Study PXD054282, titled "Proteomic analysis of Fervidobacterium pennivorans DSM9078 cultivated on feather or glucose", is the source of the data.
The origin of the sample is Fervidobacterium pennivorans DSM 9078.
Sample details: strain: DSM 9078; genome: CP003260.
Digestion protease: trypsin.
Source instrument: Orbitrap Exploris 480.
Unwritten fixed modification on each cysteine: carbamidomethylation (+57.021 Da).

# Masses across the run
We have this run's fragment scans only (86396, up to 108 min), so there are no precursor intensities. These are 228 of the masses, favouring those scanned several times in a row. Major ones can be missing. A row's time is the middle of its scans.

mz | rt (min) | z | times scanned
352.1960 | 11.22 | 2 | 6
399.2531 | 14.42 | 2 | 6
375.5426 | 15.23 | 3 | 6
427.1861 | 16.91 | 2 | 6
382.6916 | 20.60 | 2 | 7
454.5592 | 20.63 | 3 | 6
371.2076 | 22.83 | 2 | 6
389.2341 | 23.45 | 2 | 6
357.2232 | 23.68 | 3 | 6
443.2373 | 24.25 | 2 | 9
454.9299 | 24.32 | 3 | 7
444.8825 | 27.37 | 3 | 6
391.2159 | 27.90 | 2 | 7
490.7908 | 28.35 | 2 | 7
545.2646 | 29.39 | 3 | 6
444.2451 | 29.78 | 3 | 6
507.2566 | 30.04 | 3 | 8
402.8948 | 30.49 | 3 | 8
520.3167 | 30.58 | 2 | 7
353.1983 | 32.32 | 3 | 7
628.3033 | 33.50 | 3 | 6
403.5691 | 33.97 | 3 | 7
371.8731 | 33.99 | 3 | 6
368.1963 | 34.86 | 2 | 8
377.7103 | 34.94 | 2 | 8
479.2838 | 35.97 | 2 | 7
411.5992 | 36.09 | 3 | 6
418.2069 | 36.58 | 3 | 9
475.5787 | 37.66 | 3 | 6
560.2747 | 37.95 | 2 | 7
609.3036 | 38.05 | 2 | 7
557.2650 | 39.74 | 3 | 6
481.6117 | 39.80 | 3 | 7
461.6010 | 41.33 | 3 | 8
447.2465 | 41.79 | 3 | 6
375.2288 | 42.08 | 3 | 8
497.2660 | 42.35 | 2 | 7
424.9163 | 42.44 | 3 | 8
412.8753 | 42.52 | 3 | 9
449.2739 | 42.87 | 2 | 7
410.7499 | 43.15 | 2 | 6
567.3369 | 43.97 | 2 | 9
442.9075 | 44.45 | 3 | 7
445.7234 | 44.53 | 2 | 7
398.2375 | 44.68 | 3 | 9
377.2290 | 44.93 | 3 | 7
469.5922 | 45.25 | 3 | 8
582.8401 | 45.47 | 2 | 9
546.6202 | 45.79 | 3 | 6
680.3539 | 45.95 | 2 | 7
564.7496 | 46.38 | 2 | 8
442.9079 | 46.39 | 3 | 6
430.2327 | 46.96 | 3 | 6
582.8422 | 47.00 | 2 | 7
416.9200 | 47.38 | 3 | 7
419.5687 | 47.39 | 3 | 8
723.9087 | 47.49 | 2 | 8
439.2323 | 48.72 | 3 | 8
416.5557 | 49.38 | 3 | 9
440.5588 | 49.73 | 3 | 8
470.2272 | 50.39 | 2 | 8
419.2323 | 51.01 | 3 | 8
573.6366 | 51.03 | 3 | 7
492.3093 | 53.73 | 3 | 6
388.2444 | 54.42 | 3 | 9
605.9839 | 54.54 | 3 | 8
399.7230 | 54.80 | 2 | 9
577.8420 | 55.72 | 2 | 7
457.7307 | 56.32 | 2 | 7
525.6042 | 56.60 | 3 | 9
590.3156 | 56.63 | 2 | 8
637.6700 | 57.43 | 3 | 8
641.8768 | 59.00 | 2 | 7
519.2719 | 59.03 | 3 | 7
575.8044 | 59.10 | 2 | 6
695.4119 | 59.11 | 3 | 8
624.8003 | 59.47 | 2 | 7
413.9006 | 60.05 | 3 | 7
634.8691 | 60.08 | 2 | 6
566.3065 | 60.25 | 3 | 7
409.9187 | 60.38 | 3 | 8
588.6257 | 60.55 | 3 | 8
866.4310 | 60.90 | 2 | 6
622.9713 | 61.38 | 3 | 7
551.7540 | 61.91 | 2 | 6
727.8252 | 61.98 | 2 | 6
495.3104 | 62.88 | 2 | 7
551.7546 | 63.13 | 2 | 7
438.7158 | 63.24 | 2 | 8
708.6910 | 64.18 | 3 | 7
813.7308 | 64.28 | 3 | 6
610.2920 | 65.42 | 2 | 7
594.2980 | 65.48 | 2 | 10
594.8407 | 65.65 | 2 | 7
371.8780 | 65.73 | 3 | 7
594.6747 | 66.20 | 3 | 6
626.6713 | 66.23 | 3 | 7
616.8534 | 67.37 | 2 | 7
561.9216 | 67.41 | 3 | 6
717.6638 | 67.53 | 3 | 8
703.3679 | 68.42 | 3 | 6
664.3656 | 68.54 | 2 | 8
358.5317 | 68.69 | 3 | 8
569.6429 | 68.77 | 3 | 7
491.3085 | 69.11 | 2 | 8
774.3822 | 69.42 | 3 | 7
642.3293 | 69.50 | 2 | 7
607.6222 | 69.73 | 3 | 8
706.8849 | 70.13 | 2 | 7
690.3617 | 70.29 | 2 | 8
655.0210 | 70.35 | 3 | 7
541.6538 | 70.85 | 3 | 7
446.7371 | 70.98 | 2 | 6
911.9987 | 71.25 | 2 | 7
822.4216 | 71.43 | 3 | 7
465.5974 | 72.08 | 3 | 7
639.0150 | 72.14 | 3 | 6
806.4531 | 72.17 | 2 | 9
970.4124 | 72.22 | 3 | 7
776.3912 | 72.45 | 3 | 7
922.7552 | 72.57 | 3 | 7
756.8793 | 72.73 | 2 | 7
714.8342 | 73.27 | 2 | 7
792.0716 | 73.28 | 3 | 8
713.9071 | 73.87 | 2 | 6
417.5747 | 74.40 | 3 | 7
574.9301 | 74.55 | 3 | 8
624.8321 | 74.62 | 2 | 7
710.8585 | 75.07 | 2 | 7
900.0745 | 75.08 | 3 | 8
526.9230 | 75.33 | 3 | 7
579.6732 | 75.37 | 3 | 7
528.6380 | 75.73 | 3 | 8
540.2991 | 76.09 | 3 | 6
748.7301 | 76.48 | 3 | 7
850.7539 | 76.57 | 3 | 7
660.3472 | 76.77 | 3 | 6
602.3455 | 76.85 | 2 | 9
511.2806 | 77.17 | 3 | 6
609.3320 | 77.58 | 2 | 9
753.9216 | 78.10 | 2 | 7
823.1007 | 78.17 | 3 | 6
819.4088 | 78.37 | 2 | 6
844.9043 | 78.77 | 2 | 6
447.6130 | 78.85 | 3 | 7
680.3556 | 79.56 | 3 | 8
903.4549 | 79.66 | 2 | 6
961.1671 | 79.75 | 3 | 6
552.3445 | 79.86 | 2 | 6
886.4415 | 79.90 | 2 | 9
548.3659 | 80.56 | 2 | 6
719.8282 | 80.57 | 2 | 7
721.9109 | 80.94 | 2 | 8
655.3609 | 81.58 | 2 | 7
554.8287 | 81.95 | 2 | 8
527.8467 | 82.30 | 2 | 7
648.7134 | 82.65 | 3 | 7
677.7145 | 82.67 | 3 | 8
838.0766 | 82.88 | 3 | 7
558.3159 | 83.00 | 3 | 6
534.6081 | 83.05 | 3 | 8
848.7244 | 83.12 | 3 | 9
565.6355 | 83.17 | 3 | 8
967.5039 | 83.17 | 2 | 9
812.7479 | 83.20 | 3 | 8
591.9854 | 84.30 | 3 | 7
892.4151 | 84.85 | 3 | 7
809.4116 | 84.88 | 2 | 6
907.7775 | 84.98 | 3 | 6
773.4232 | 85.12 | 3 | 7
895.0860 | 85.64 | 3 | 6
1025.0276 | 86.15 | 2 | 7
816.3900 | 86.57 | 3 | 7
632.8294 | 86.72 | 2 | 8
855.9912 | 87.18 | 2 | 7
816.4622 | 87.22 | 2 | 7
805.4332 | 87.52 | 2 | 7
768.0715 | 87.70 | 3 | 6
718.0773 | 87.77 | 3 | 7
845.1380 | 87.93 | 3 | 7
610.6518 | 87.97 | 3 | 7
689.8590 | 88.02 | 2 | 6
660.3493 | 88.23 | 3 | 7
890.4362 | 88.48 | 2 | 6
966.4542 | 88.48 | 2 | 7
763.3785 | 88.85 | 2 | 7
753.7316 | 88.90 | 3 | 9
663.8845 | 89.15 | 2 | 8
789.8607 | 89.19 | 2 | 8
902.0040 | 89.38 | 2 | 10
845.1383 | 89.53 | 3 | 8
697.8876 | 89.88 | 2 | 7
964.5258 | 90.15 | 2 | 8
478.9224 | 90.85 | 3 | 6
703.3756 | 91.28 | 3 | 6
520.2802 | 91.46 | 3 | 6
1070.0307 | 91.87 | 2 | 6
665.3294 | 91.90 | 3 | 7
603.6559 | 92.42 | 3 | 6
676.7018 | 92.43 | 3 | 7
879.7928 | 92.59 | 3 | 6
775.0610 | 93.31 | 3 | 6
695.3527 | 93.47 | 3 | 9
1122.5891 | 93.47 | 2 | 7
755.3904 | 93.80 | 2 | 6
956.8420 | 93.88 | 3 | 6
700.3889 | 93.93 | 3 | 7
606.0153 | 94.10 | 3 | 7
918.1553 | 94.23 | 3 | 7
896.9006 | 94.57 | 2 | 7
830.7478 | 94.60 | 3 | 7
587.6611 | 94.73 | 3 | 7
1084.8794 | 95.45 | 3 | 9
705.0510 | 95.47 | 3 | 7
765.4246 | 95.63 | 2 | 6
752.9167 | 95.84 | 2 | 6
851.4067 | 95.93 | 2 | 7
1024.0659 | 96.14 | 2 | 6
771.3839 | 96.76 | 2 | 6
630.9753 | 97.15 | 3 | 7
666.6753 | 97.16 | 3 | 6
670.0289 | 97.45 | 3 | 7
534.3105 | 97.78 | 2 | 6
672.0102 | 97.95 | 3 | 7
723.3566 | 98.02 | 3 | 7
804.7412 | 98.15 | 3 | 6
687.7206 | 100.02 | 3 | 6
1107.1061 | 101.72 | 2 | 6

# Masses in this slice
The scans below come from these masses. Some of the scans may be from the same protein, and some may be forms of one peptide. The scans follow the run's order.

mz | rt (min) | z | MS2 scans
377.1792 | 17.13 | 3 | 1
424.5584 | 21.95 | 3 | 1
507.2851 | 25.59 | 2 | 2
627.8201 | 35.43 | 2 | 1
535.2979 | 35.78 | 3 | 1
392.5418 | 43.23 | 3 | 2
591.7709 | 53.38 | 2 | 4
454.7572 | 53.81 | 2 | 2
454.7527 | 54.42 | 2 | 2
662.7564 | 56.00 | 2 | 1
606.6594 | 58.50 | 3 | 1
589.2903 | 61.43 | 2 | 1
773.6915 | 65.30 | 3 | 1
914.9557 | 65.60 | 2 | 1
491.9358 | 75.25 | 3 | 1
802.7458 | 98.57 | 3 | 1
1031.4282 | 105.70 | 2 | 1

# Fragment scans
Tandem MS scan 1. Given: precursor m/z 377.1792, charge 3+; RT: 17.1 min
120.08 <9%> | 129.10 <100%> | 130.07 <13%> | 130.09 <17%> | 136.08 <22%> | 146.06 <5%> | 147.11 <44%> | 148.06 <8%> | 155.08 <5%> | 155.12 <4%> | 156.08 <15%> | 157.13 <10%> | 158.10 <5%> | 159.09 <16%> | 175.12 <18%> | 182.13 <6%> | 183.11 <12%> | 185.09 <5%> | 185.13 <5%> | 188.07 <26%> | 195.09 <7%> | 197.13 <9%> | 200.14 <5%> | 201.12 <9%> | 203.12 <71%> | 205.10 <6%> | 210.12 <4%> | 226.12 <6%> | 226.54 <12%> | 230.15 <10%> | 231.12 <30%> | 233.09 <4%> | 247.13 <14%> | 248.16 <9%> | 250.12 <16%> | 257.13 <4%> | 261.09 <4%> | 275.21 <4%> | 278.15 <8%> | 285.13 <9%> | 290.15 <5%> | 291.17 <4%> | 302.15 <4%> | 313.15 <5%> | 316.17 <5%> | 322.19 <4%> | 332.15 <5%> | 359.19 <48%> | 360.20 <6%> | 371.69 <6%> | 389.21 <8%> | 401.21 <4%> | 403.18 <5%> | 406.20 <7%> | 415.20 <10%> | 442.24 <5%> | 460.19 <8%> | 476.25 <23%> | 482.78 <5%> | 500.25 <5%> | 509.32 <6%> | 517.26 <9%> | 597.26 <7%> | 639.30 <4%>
Call: RMDGHIYTH (50%)
From: Glycine/D-amino acid oxidase, deaminating (Ferpe_0871, H9UBU2), if the peptide is right
Peak assignments: [(156.08, "y1"), (257.13, "y2"), (403.18, "b3"), (460.19, "b4"), (597.26, "b5"), (136.08, "Imm-Y")]

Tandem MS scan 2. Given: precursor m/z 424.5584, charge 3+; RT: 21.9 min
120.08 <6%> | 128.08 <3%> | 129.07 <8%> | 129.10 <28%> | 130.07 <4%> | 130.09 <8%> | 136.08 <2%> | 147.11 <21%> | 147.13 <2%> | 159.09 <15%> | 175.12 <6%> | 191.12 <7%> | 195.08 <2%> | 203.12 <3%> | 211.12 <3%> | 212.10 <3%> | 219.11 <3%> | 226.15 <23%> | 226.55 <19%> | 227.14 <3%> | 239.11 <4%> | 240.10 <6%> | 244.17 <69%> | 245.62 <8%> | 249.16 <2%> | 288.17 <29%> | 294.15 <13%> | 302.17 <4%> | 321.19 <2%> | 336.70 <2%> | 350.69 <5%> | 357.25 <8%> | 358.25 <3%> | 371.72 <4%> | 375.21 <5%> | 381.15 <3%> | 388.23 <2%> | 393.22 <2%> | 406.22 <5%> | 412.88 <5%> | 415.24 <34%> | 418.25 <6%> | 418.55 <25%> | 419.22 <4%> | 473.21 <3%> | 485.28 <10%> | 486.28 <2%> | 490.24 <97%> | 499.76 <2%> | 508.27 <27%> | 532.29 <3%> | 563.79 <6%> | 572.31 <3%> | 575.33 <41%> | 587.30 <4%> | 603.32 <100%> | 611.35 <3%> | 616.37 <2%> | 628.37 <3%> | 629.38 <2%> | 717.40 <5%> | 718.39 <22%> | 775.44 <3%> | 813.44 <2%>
Call: QQWSTRPNVR (99%)
From: Glycine/D-amino acid oxidase, deaminating (Ferpe_0871, H9UBU2)
Peak assignments: [(175.12, "y1"), (388.23, "y3"), (485.28, "y4"), (321.19, "y5++"), (371.72, "y6++"), (415.24, "y7++"), (508.27, "y8++"), (572.31, "y9++"), (406.22, "y7-H2O++"), (499.76, "y8-NH3++"), (563.79, "y9-NH3++"), (239.11, "b2-H2O"), (240.10, "b2-NH3"), (418.55, "precursor-H2O+++"), (159.09, "Imm-W")]

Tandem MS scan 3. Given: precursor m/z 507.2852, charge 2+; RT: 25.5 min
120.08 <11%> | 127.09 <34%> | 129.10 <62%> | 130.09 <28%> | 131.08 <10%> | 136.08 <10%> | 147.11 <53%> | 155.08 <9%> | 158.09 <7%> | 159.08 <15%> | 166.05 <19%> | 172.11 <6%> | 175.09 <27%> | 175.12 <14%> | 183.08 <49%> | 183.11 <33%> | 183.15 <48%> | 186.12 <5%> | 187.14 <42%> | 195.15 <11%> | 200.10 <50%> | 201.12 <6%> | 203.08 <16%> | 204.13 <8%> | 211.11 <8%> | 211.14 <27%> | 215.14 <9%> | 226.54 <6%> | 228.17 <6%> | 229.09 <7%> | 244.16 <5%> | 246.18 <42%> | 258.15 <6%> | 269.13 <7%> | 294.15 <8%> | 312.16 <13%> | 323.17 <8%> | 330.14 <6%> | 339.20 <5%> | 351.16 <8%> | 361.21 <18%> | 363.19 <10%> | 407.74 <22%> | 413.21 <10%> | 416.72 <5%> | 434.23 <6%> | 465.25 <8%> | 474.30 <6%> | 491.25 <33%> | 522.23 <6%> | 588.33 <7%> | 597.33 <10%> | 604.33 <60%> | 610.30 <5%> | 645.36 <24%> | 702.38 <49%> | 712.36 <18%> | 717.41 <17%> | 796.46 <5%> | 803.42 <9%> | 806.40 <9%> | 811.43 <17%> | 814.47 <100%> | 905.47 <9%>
Call: AQPIIGASEK (99%)
From: Glycine/D-amino acid oxidase, deaminating (Ferpe_0871, H9UBU2)
Peak assignments: [(147.11, "y1"), (363.19, "y3"), (434.23, "y4"), (491.25, "y5"), (604.33, "y6"), (717.41, "y7"), (814.47, "y8"), (407.74, "y8++"), (200.10, "b2"), (129.10, "y1-H2O"), (130.09, "y1-NH3"), (258.15, "y2-H2O"), (796.46, "y8-H2O"), (183.08, "b2-NH3"), (172.11, "a2"), (339.20, "int(QPI)")]

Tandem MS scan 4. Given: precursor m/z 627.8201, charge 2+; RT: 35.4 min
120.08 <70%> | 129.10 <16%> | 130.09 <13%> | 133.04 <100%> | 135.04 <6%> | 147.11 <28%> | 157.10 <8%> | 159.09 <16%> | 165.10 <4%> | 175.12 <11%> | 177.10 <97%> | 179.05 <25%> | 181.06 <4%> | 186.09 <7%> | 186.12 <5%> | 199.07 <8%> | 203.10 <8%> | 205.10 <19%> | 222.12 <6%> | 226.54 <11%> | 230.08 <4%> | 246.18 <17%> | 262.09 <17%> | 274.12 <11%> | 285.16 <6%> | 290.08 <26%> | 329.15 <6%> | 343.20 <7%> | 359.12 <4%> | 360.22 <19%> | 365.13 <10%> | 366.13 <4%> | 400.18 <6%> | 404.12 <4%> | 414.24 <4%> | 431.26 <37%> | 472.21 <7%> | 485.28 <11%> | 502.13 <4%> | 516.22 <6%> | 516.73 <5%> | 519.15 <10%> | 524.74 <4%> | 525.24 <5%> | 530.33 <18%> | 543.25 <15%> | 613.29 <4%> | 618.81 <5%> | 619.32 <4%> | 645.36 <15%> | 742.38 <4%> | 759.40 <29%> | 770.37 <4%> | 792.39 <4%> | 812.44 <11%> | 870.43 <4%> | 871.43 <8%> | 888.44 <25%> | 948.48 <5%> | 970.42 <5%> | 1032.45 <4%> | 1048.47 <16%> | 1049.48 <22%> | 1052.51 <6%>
Call: (-17.03)-QQWSTRPNVR (45%) or KFWM(+15.99)DLLER at M+1 (15%)
Another sequence also explains some of the peaks.
From: Glycine/D-amino acid oxidase, deaminating (Ferpe_0871, H9UBU2), if the peptide is right
Peak assignments, assuming the first: [(175.12, "y1"), (485.28, "y4"), (770.37, "b6"), (812.44, "y7-NH3"), (618.81, "precursor-H2O++"), (159.09, "Imm-W")]
Another precursor seems to contribute: GFCENDVANVK/2 at m/z 626.78, with y1 147.11, b2 205.10, y2 246.18, y3 360.22, b3 365.13, y4 431.26, y5 530.33, y6 645.36, y7 759.40, y8 888.44, y9 1048.47

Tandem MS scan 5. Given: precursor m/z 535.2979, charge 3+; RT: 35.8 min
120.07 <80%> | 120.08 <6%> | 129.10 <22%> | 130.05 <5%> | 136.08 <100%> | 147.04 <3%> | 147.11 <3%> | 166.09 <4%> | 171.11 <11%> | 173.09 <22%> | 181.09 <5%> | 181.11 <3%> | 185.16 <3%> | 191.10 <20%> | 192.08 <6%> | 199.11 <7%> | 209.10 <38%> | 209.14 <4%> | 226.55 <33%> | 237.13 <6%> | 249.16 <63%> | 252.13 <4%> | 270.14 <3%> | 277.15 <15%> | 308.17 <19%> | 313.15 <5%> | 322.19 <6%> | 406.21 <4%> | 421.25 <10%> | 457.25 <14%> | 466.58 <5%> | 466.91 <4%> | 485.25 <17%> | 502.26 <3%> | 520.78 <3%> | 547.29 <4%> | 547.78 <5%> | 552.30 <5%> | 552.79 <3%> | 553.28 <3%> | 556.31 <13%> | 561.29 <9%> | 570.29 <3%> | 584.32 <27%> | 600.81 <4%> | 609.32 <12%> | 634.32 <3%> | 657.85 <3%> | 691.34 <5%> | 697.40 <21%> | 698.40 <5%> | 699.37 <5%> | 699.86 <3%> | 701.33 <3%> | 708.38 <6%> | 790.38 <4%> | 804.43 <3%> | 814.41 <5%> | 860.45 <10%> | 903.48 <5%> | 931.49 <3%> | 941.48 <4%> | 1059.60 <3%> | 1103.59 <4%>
Call: not identified

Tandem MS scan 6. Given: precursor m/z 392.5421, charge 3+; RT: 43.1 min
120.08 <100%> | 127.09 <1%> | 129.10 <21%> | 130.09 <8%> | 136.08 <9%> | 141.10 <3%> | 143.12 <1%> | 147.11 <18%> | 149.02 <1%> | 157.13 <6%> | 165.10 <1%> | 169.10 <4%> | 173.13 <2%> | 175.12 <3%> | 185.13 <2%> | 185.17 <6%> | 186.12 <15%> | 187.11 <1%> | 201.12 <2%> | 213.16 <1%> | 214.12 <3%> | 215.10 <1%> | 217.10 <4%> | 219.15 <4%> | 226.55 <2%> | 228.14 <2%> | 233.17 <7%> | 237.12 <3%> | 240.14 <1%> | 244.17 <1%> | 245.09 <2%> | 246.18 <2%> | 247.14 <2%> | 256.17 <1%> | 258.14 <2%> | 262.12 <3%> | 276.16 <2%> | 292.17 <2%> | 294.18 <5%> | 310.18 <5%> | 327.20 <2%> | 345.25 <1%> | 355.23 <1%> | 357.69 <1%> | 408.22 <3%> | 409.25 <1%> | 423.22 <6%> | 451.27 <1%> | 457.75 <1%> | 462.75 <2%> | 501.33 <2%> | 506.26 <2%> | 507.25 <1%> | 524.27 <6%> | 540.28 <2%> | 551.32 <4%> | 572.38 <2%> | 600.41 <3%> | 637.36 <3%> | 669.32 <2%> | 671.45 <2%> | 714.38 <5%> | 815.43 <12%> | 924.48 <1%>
Call: FNVTYKFEK (99%)
From: Glycine/D-amino acid oxidase, deaminating (Ferpe_0871, H9UBU2)
Peak assignments: [(147.11, "y1"), (276.16, "y2"), (423.22, "y3"), (551.32, "y4"), (714.38, "y5"), (357.69, "y5++"), (815.43, "y6"), (408.22, "y6++"), (457.75, "y7++"), (262.12, "b2"), (129.10, "y1-H2O"), (130.09, "y1-NH3"), (258.14, "y2-H2O"), (245.09, "b2-NH3"), (173.13, "int(VT-CO)"), (186.12, "int(NV-CO)"), (201.12, "int(VT)"), (214.12, "int(NV)"), (292.17, "int(YK)"), (540.28, "int(TYKF)"), (120.08, "Imm-F"), (136.08, "Imm-Y")]

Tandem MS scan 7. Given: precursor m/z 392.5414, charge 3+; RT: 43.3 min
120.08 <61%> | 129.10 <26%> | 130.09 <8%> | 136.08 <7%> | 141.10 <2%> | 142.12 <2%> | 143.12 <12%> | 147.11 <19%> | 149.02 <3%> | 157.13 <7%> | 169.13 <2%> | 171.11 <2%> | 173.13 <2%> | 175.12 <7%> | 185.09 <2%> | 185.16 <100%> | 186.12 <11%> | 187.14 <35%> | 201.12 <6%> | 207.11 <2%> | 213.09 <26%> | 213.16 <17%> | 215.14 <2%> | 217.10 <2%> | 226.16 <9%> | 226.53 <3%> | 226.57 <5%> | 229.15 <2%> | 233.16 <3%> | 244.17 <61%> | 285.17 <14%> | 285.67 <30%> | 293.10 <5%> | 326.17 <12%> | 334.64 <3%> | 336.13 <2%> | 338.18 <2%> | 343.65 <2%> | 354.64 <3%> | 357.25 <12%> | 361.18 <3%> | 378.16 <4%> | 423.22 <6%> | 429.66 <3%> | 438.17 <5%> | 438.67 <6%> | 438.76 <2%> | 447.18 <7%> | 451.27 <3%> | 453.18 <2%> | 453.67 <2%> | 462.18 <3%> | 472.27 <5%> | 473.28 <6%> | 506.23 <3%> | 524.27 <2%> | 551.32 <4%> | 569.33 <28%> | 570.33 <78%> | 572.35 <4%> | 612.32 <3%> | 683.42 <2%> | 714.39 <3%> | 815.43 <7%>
The same precursor as scan 6 and at about the same time. The peaks in common include that scan's y1, y3, y4, y5 and y6.
Call: FNVTYKFEK (70%)
From: Glycine/D-amino acid oxidase, deaminating (Ferpe_0871, H9UBU2), if the peptide is right
Peak assignments: [(147.11, "y1"), (423.22, "y3"), (551.32, "y4"), (714.39, "y5"), (815.43, "y6"), (361.18, "b3"), (129.10, "y1-H2O"), (130.09, "y1-NH3"), (120.08, "Imm-F"), (136.08, "Imm-Y")]

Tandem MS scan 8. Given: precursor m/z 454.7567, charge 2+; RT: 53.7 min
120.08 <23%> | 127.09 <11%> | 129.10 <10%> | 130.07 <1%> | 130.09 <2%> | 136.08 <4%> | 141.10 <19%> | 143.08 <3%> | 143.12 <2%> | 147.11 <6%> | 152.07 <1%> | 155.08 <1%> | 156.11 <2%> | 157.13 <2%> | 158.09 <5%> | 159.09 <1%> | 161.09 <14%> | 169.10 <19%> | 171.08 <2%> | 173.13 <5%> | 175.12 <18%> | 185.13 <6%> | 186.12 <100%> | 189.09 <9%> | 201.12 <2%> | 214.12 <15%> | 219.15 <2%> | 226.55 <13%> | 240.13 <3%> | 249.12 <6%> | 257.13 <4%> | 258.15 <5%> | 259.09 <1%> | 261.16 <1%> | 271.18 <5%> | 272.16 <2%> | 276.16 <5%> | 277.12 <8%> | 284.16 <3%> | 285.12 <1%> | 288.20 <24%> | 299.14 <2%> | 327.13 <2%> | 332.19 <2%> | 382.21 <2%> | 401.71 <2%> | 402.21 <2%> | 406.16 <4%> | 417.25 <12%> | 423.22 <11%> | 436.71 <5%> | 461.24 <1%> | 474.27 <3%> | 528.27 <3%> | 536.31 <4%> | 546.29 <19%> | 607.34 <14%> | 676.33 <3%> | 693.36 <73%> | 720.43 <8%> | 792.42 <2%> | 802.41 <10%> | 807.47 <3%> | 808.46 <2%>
Call: TSIAIFEK (99%)
From: Glycine/D-amino acid oxidase, deaminating (Ferpe_0871, H9UBU2)
Peak assignments: [(147.11, "y1"), (276.16, "y2"), (423.22, "y3"), (536.31, "y4"), (607.34, "y5"), (720.43, "y6"), (807.47, "y7"), (189.09, "b2"), (129.10, "y1-H2O"), (130.09, "y1-NH3"), (258.15, "y2-H2O"), (171.08, "b2-H2O"), (284.16, "b3-H2O"), (161.09, "a2"), (120.08, "Imm-F")]
Another precursor seems to contribute: NVFEELR/2 at m/z 453.74, with y1 175.12, b2 214.12, y2 288.20, y3 417.25, y4 546.29, y5 693.36, y6 792.42

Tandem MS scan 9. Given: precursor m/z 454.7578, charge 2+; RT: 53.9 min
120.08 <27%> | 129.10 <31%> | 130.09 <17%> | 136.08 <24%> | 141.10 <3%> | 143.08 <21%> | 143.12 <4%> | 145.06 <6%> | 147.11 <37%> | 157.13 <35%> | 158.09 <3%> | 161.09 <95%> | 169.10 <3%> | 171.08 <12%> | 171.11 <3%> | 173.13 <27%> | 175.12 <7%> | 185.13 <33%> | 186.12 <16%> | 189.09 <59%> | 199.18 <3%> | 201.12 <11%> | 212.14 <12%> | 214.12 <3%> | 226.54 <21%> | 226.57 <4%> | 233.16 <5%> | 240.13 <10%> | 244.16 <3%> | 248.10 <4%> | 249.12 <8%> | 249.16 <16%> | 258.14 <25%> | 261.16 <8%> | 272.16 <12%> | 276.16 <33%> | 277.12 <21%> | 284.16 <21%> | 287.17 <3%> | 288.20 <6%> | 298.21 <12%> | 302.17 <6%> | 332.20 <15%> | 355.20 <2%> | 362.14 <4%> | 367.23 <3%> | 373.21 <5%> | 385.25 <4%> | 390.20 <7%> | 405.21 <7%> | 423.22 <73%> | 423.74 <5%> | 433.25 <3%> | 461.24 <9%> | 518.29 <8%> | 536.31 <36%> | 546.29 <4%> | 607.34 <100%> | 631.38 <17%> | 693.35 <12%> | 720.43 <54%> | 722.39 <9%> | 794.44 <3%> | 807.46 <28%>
Same precursor as scan 8 and at about the same time. Shared peaks include that scan's b2, y1, y2, y3, y4, y5, y6 and y7.
Call: TSIAIFEK (99%)
From: Glycine/D-amino acid oxidase, deaminating (Ferpe_0871, H9UBU2)
Peak assignments: [(147.11, "y1"), (276.16, "y2"), (423.22, "y3"), (536.31, "y4"), (607.34, "y5"), (720.43, "y6"), (807.46, "y7"), (189.09, "b2"), (302.17, "b3"), (373.21, "b4"), (129.10, "y1-H2O"), (130.09, "y1-NH3"), (258.14, "y2-H2O"), (405.21, "y3-H2O"), (518.29, "y4-H2O"), (171.08, "b2-H2O"), (284.16, "b3-H2O"), (355.20, "b4-H2O"), (161.09, "a2"), (157.13, "int(IA-CO)"), (173.13, "int(SI-CO)"), (185.13, "int(IA)"), (201.12, "int(SI)"), (233.16, "int(IF-CO)"), (249.12, "int(FE-CO)"), (261.16, "int(IF)"), (272.16, "int(SIA)"), (277.12, "int(FE)"), (298.21, "int(IAI)"), (332.20, "int(AIF)"), (385.25, "int(SIAI)"), (390.20, "int(IFE)"), (461.24, "int(AIFE)"), (120.08, "Imm-F")]

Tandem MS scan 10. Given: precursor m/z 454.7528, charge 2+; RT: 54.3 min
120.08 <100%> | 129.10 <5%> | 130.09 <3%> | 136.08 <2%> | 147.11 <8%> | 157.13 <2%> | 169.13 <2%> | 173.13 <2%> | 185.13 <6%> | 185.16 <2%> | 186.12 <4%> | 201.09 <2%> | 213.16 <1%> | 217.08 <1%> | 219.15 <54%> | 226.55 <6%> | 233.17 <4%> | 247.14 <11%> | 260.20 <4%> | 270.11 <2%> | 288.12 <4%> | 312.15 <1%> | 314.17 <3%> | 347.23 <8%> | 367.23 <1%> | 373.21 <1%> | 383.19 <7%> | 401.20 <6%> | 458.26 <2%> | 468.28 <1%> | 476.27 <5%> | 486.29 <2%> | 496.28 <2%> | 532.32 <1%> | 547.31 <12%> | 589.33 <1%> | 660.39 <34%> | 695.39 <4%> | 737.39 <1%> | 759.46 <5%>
Call: NVYFIPR (30%)
From: Hydrolase of the alpha/beta superfamily (Ferpe_0819, H9UBP2), if the peptide is right
Peak assignments: [(532.32, "y4"), (695.39, "y5"), (186.12, "a2"), (120.08, "Imm-F"), (136.08, "Imm-Y")]
Another precursor seems to contribute: FVLAESIK/2 at m/z 453.77, with y1 147.11, b2 247.14, y2 260.20, y3 347.23, y4 476.27, y5 547.31, y6 660.39, y7 759.46

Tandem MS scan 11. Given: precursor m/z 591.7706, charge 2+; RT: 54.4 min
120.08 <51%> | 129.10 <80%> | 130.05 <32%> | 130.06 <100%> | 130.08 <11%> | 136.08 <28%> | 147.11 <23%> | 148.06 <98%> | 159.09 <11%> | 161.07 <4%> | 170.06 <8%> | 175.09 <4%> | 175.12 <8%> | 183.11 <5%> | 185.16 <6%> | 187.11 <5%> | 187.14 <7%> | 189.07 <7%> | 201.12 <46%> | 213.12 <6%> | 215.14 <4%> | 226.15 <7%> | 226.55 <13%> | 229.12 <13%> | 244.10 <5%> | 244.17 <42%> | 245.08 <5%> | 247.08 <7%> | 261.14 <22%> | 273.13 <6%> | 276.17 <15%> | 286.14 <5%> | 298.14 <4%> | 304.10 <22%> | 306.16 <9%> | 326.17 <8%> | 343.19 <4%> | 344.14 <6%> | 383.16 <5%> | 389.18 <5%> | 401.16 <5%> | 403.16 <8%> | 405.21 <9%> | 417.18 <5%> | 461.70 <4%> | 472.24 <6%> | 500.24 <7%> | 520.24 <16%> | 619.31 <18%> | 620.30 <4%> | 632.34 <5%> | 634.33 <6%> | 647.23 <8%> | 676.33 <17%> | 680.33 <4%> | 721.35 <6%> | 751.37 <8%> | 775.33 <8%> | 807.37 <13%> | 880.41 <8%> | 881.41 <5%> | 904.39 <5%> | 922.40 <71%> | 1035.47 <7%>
Call: FKEDVGMDIE (99%)
From: Glycine/D-amino acid oxidase, deaminating (Ferpe_0871, H9UBU2)
Peak assignments: [(148.06, "y1"), (261.14, "y2"), (276.17, "b2"), (405.21, "b3"), (520.24, "b4"), (619.31, "b5"), (676.33, "b6"), (807.37, "b7"), (922.40, "b8"), (461.70, "b8++"), (130.05, "y1-H2O"), (904.39, "b8-H2O"), (304.10, "int(GMD)"), (344.14, "int(EDV)"), (417.18, "int(GMDI)"), (472.24, "int(KEDV)"), (120.08, "Imm-F")]

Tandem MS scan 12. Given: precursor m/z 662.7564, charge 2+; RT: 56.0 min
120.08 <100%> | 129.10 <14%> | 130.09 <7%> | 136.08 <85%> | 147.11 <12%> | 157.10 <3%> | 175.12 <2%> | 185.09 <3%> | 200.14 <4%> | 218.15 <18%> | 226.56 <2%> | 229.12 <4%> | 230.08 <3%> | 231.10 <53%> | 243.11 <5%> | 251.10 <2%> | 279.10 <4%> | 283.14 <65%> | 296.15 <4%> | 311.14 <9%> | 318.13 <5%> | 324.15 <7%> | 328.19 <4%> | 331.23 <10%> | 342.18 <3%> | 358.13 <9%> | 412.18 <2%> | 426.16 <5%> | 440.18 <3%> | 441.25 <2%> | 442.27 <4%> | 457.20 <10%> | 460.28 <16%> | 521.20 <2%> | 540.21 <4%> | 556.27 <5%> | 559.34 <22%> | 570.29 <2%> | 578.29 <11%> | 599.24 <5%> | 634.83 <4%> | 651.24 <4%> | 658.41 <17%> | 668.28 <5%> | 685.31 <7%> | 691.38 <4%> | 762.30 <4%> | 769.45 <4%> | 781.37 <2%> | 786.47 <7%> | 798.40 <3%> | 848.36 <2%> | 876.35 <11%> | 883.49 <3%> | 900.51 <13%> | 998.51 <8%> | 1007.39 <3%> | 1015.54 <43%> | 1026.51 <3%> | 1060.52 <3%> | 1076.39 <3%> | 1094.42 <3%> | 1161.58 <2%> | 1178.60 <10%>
Call: HWSGMYNMSPD (99%)
From: Glycine/D-amino acid oxidase, deaminating (Ferpe_0871, H9UBU2)
Peak assignments: [(231.10, "y2"), (318.13, "y3"), (324.15, "b2"), (599.24, "b5"), (762.30, "b6"), (876.35, "b7"), (1007.39, "b8"), (1094.42, "b9"), (296.15, "a2"), (136.08, "Imm-Y")]

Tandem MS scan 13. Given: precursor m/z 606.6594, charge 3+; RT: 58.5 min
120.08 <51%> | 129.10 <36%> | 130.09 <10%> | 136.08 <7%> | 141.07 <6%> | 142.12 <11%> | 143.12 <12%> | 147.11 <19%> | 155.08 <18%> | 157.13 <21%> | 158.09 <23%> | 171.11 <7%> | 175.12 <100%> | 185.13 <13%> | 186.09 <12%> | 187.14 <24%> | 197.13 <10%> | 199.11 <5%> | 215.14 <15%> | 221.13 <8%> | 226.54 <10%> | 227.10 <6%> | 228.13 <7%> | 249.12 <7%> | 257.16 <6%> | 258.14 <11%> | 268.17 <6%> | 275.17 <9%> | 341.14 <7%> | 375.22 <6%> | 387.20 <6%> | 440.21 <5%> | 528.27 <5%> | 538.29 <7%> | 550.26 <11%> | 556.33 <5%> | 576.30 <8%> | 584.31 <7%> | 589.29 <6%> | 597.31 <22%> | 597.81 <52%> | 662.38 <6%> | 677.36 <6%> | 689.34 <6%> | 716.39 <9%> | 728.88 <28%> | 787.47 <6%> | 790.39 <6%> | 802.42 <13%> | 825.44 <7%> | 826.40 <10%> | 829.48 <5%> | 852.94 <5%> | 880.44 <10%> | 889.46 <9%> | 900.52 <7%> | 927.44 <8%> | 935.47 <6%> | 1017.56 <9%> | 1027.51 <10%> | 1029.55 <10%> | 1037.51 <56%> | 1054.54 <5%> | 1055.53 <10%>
Call: ITFPENVKVDDSVVQK (99%)
From: Uncharacterized protein (Ferpe_0184, H9U9Z2)
Peak assignments: [(147.11, "y1"), (275.17, "y2"), (790.39, "y7"), (889.46, "y8"), (1017.56, "y9"), (728.88, "y13++"), (802.42, "y14++"), (852.94, "y15++"), (215.14, "b2"), (129.10, "y1-H2O"), (130.09, "y1-NH3"), (257.16, "y2-H2O"), (258.14, "y2-NH3"), (197.13, "b2-H2O"), (187.14, "a2"), (341.14, "int(PEN)"), (440.21, "int(PENV)"), (120.08, "Imm-F")]
Another precursor seems to contribute: ALEAINAGVDLK/2 at m/z 607.34, with b2 185.13, y3 375.22, y7 716.39, y8 829.48, y9 900.52, y10 1029.55

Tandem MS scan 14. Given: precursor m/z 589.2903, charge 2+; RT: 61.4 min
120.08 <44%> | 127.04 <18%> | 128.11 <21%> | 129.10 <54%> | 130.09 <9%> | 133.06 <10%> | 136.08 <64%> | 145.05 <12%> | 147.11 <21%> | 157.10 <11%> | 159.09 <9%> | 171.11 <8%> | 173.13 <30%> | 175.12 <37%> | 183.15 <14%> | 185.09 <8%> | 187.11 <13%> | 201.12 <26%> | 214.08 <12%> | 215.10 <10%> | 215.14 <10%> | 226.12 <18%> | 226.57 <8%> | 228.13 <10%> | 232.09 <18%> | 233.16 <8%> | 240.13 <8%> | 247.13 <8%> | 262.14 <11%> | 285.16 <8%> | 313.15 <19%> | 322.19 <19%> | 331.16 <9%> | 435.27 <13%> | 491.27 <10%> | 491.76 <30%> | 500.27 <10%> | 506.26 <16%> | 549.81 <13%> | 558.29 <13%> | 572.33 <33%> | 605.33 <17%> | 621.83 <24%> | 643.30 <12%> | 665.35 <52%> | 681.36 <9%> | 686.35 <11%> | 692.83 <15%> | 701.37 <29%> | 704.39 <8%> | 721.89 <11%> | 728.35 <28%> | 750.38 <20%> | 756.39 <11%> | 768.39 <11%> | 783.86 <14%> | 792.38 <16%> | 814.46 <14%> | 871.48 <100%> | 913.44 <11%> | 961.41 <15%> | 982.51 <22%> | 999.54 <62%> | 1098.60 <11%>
Call: TLHTDLSYLD (30%) or TLHTDISYLD (30%)
The I/L forms fit the peaks equally well.
From: Glycine/D-amino acid oxidase, deaminating (Ferpe_0871, H9UBU2), if the peptide is right
Peak assignments, assuming the first: [(247.13, "y2"), (215.14, "b2"), (681.36, "b6"), (768.39, "b7"), (750.38, "b7-H2O"), (913.44, "b8-H2O"), (136.08, "Imm-Y")]

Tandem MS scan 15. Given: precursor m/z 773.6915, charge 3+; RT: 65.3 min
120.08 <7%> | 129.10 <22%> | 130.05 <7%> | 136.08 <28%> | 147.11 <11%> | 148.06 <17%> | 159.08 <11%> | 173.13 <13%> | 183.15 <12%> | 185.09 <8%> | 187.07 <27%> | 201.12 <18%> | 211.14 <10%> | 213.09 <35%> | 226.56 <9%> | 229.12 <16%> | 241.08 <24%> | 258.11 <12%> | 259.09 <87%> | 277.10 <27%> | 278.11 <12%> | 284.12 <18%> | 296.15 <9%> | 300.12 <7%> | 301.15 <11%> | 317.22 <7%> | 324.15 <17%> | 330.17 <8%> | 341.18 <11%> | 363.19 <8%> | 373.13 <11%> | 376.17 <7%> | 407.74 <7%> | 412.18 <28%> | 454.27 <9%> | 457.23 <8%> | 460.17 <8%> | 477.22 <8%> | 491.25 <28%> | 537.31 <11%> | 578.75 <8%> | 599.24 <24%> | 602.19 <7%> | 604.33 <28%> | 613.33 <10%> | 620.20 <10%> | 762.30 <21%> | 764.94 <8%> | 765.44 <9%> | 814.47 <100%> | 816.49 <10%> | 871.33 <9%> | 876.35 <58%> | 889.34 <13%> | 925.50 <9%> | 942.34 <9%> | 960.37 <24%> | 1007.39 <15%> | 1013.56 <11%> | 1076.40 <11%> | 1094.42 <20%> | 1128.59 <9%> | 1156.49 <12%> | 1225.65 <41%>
Relative to scan 12, the neutral mass is about 994.55 Da heavier. The peaks in common include that scan's b2, b5, b6, b7, b8 and b9. Moved by the same mass: that scan's y2 to 1225.65 (y12 here).
Call: HWSGMYNMSPDAQPIIGASEK (99%)
From: Glycine/D-amino acid oxidase, deaminating (Ferpe_0871, H9UBU2)
Peak assignments: [(147.11, "y1"), (491.25, "y5"), (604.33, "y6"), (814.47, "y8"), (407.74, "y8++"), (1013.56, "y10"), (1128.59, "y11"), (1225.65, "y12"), (613.33, "y12++"), (324.15, "b2"), (599.24, "b5"), (300.12, "b5++"), (762.30, "b6"), (876.35, "b7"), (1007.39, "b8"), (1094.42, "b9"), (129.10, "y1-H2O"), (925.50, "y9-NH3"), (1076.40, "b9-H2O"), (296.15, "a2"), (159.08, "int(AS)"), (183.15, "int(PI-CO)"), (185.09, "int(SP)"), (187.07, "int(DA)"), (211.14, "int(PI)"), (213.09, "int(PD)"), (278.11, "int(YN)"), (284.12, "int(PDA)"), (412.18, "int(PDAQ)"), (136.08, "Imm-Y")]

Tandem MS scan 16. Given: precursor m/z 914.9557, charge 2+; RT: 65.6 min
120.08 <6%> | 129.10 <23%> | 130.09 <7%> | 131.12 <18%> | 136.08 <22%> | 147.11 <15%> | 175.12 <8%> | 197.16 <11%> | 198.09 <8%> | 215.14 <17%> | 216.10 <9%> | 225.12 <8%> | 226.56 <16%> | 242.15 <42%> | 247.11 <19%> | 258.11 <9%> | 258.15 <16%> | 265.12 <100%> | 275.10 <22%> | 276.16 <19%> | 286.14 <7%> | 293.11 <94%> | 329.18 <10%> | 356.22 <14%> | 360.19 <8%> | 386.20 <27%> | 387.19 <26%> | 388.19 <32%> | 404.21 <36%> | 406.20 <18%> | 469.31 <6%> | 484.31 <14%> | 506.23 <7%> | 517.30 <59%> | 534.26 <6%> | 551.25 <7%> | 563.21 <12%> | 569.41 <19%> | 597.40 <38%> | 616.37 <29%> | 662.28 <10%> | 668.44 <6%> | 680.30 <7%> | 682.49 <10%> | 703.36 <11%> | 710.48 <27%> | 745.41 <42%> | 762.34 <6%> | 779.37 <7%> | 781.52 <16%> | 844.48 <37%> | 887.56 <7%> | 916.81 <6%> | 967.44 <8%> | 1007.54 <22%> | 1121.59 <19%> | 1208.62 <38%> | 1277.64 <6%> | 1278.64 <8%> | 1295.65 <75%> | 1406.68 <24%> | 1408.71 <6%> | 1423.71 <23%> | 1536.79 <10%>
Call: EYLQSSNYVEVIQEK (99%)
From: Hydrolase of the alpha/beta superfamily (Ferpe_0819, H9UBP2)
Peak assignments: [(147.11, "y1"), (276.16, "y2"), (404.21, "y3"), (517.30, "y4"), (616.37, "y5"), (745.41, "y6"), (844.48, "y7"), (1007.54, "y8"), (1121.59, "y9"), (1208.62, "y10"), (1295.65, "y11"), (1423.71, "y12"), (1536.79, "y13"), (293.11, "b2"), (406.20, "b3"), (534.26, "b4"), (129.10, "y1-H2O"), (130.09, "y1-NH3"), (258.15, "y2-H2O"), (386.20, "y3-H2O"), (387.19, "y3-NH3"), (1277.64, "y11-H2O"), (1278.64, "y11-NH3"), (1406.68, "y12-NH3"), (703.36, "y12-H2O++"), (275.10, "b2-H2O"), (388.19, "b3-H2O"), (265.12, "a2"), (198.09, "int(QS-H2O)"), (216.10, "int(QS)"), (242.15, "int(LQ)"), (258.11, "int(QE)"), (329.18, "int(LQS)"), (136.08, "Imm-Y")]

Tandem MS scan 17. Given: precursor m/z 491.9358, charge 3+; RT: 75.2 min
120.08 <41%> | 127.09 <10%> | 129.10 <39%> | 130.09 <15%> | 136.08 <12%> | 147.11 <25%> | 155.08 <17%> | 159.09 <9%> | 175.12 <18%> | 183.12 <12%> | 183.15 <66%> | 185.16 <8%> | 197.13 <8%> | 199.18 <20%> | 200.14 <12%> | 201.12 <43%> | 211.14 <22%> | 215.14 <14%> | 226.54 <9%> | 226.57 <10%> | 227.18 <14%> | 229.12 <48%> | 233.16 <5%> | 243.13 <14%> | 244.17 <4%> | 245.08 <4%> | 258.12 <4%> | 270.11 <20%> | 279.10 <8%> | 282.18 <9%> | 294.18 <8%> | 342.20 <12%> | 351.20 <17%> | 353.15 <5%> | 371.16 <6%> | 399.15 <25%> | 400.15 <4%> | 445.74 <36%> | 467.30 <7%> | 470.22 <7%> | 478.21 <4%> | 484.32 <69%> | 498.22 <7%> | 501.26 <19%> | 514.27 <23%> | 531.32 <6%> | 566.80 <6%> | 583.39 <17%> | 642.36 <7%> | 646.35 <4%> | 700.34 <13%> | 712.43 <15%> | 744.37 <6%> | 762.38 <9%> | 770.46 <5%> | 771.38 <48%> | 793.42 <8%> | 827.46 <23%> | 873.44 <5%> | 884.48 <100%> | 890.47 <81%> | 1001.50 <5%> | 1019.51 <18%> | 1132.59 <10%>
Call: IDILEPFDRVEK (99%)
From: Uncharacterized protein (Ferpe_0184, H9U9Z2)
Peak assignments: [(147.11, "y1"), (531.32, "y4"), (646.35, "y5"), (793.42, "y6"), (890.47, "y7"), (445.74, "y7++"), (1019.51, "y8"), (1132.59, "y9"), (566.80, "y9++"), (229.12, "b2"), (342.20, "b3"), (129.10, "y1-H2O"), (130.09, "y1-NH3"), (873.44, "y7-NH3"), (1001.50, "y8-H2O"), (501.26, "y8-H2O++"), (201.12, "a2"), (744.37, "int(PFDRVE)"), (120.08, "Imm-F")]

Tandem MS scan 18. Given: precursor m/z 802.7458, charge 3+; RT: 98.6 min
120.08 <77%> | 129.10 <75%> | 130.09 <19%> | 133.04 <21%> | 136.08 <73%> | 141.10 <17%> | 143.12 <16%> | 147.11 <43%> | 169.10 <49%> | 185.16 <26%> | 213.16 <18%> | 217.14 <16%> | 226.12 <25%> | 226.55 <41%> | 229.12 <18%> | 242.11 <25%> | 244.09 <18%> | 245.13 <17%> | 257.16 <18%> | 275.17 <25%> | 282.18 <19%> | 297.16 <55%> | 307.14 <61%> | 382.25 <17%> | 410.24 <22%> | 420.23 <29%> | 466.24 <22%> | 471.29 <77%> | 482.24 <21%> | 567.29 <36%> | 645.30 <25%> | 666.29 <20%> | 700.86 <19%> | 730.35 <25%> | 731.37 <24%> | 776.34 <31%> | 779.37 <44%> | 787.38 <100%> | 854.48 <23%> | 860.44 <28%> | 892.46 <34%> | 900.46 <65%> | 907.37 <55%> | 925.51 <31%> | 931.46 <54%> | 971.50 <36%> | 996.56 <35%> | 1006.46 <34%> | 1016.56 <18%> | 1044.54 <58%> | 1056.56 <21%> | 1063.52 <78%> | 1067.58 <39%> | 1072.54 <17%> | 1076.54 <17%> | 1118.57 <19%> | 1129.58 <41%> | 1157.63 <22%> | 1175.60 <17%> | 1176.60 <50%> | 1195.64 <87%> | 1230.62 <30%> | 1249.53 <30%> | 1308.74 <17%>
Call: KYDVCIIGGGITGTALGYFLCK (99%)
From: Glycine/D-amino acid oxidase, deaminating (Ferpe_0871, H9UBU2)
Peak assignments: [(147.11, "y1"), (307.14, "y2"), (420.23, "y3"), (567.29, "y4"), (730.35, "y5"), (787.38, "y6"), (900.46, "y7"), (971.50, "y8"), (1072.54, "y9"), (1129.58, "y10"), (1230.62, "y11"), (700.86, "y13++"), (666.29, "b5"), (779.37, "b6"), (892.46, "b7"), (1063.52, "b10"), (1176.60, "b11"), (129.10, "y1-H2O"), (130.09, "y1-NH3"), (931.46, "b8-H2O"), (466.24, "b8-H2O++"), (120.08, "Imm-F"), (133.04, "Imm-C(cam)"), (136.08, "Imm-Y")]

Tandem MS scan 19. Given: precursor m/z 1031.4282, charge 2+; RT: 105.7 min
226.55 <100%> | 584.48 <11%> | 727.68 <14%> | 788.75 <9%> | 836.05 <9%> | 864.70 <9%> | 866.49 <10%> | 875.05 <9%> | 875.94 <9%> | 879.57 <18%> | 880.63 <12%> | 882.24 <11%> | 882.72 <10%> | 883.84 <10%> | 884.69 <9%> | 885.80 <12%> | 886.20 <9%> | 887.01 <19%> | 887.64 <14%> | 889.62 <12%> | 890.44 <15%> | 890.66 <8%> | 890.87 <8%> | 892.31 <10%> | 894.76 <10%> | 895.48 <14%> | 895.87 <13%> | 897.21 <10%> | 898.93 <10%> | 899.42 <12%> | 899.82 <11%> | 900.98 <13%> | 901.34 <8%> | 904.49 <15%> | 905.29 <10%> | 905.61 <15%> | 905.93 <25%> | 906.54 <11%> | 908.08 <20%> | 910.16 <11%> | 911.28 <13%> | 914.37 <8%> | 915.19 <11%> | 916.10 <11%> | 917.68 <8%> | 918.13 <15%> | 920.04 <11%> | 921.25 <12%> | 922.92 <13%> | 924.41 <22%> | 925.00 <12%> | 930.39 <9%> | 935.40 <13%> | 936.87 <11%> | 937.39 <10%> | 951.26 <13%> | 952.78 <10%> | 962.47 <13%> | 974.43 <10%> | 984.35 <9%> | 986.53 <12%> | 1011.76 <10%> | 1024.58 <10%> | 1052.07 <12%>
Call: none found

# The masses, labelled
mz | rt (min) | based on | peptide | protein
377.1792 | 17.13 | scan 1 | RMDGHIYTH (only a guess) | Glycine/D-amino acid oxidase, deaminating (H9UBU2), if the peptide is right
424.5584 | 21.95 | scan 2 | QQWSTRPNVR | Glycine/D-amino acid oxidase, deaminating (H9UBU2)
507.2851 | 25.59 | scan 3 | AQPIIGASEK | Glycine/D-amino acid oxidase, deaminating (H9UBU2)
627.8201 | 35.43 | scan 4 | (-17.03)-QQWSTRPNVR (only a guess) | Glycine/D-amino acid oxidase, deaminating (H9UBU2), if the peptide is right
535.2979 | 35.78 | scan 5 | unassigned | -
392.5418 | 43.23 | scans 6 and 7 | FNVTYKFEK | Glycine/D-amino acid oxidase, deaminating (H9UBU2)
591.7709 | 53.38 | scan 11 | FKEDVGMDIE | Glycine/D-amino acid oxidase, deaminating (H9UBU2)
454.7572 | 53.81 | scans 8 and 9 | TSIAIFEK | Glycine/D-amino acid oxidase, deaminating (H9UBU2)
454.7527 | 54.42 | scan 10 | NVYFIPR (only a guess) | Hydrolase of the alpha/beta superfamily (H9UBP2), if the peptide is right
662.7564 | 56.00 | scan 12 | HWSGMYNMSPD | Glycine/D-amino acid oxidase, deaminating (H9UBU2)
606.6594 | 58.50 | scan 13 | ITFPENVKVDDSVVQK | Uncharacterized protein (H9U9Z2)
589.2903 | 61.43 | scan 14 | TLHTDLSYLD (only a guess) | Glycine/D-amino acid oxidase, deaminating (H9UBU2), if the peptide is right
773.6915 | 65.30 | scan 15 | HWSGMYNMSPDAQPIIGASEK | Glycine/D-amino acid oxidase, deaminating (H9UBU2)
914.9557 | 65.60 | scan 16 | EYLQSSNYVEVIQEK | Hydrolase of the alpha/beta superfamily (H9UBP2)
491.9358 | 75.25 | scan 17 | IDILEPFDRVEK | Uncharacterized protein (H9U9Z2)
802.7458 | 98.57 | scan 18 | KYDVCIIGGGITGTALGYFLCK | Glycine/D-amino acid oxidase, deaminating (H9UBU2)
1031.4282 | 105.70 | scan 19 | unassigned | -

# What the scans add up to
- Scans 2, 3, 6, 8, 9, 11, 12, 15 and 18: 8 peptides of Glycine/D-amino acid oxidase, deaminating (Ferpe_0871, H9UBU2). These scans cover residues 6-27, 31-38, 55-64, 76-85, 275-283 and 304-324 of its 383 residues. Scans 1, 4, 7 and 14 may belong here too.
- Scans 13 and 17: 2 peptides of Uncharacterized protein (Ferpe_0184, H9U9Z2). These scans cover residues 117-132 and 140-151 of its 162 residues.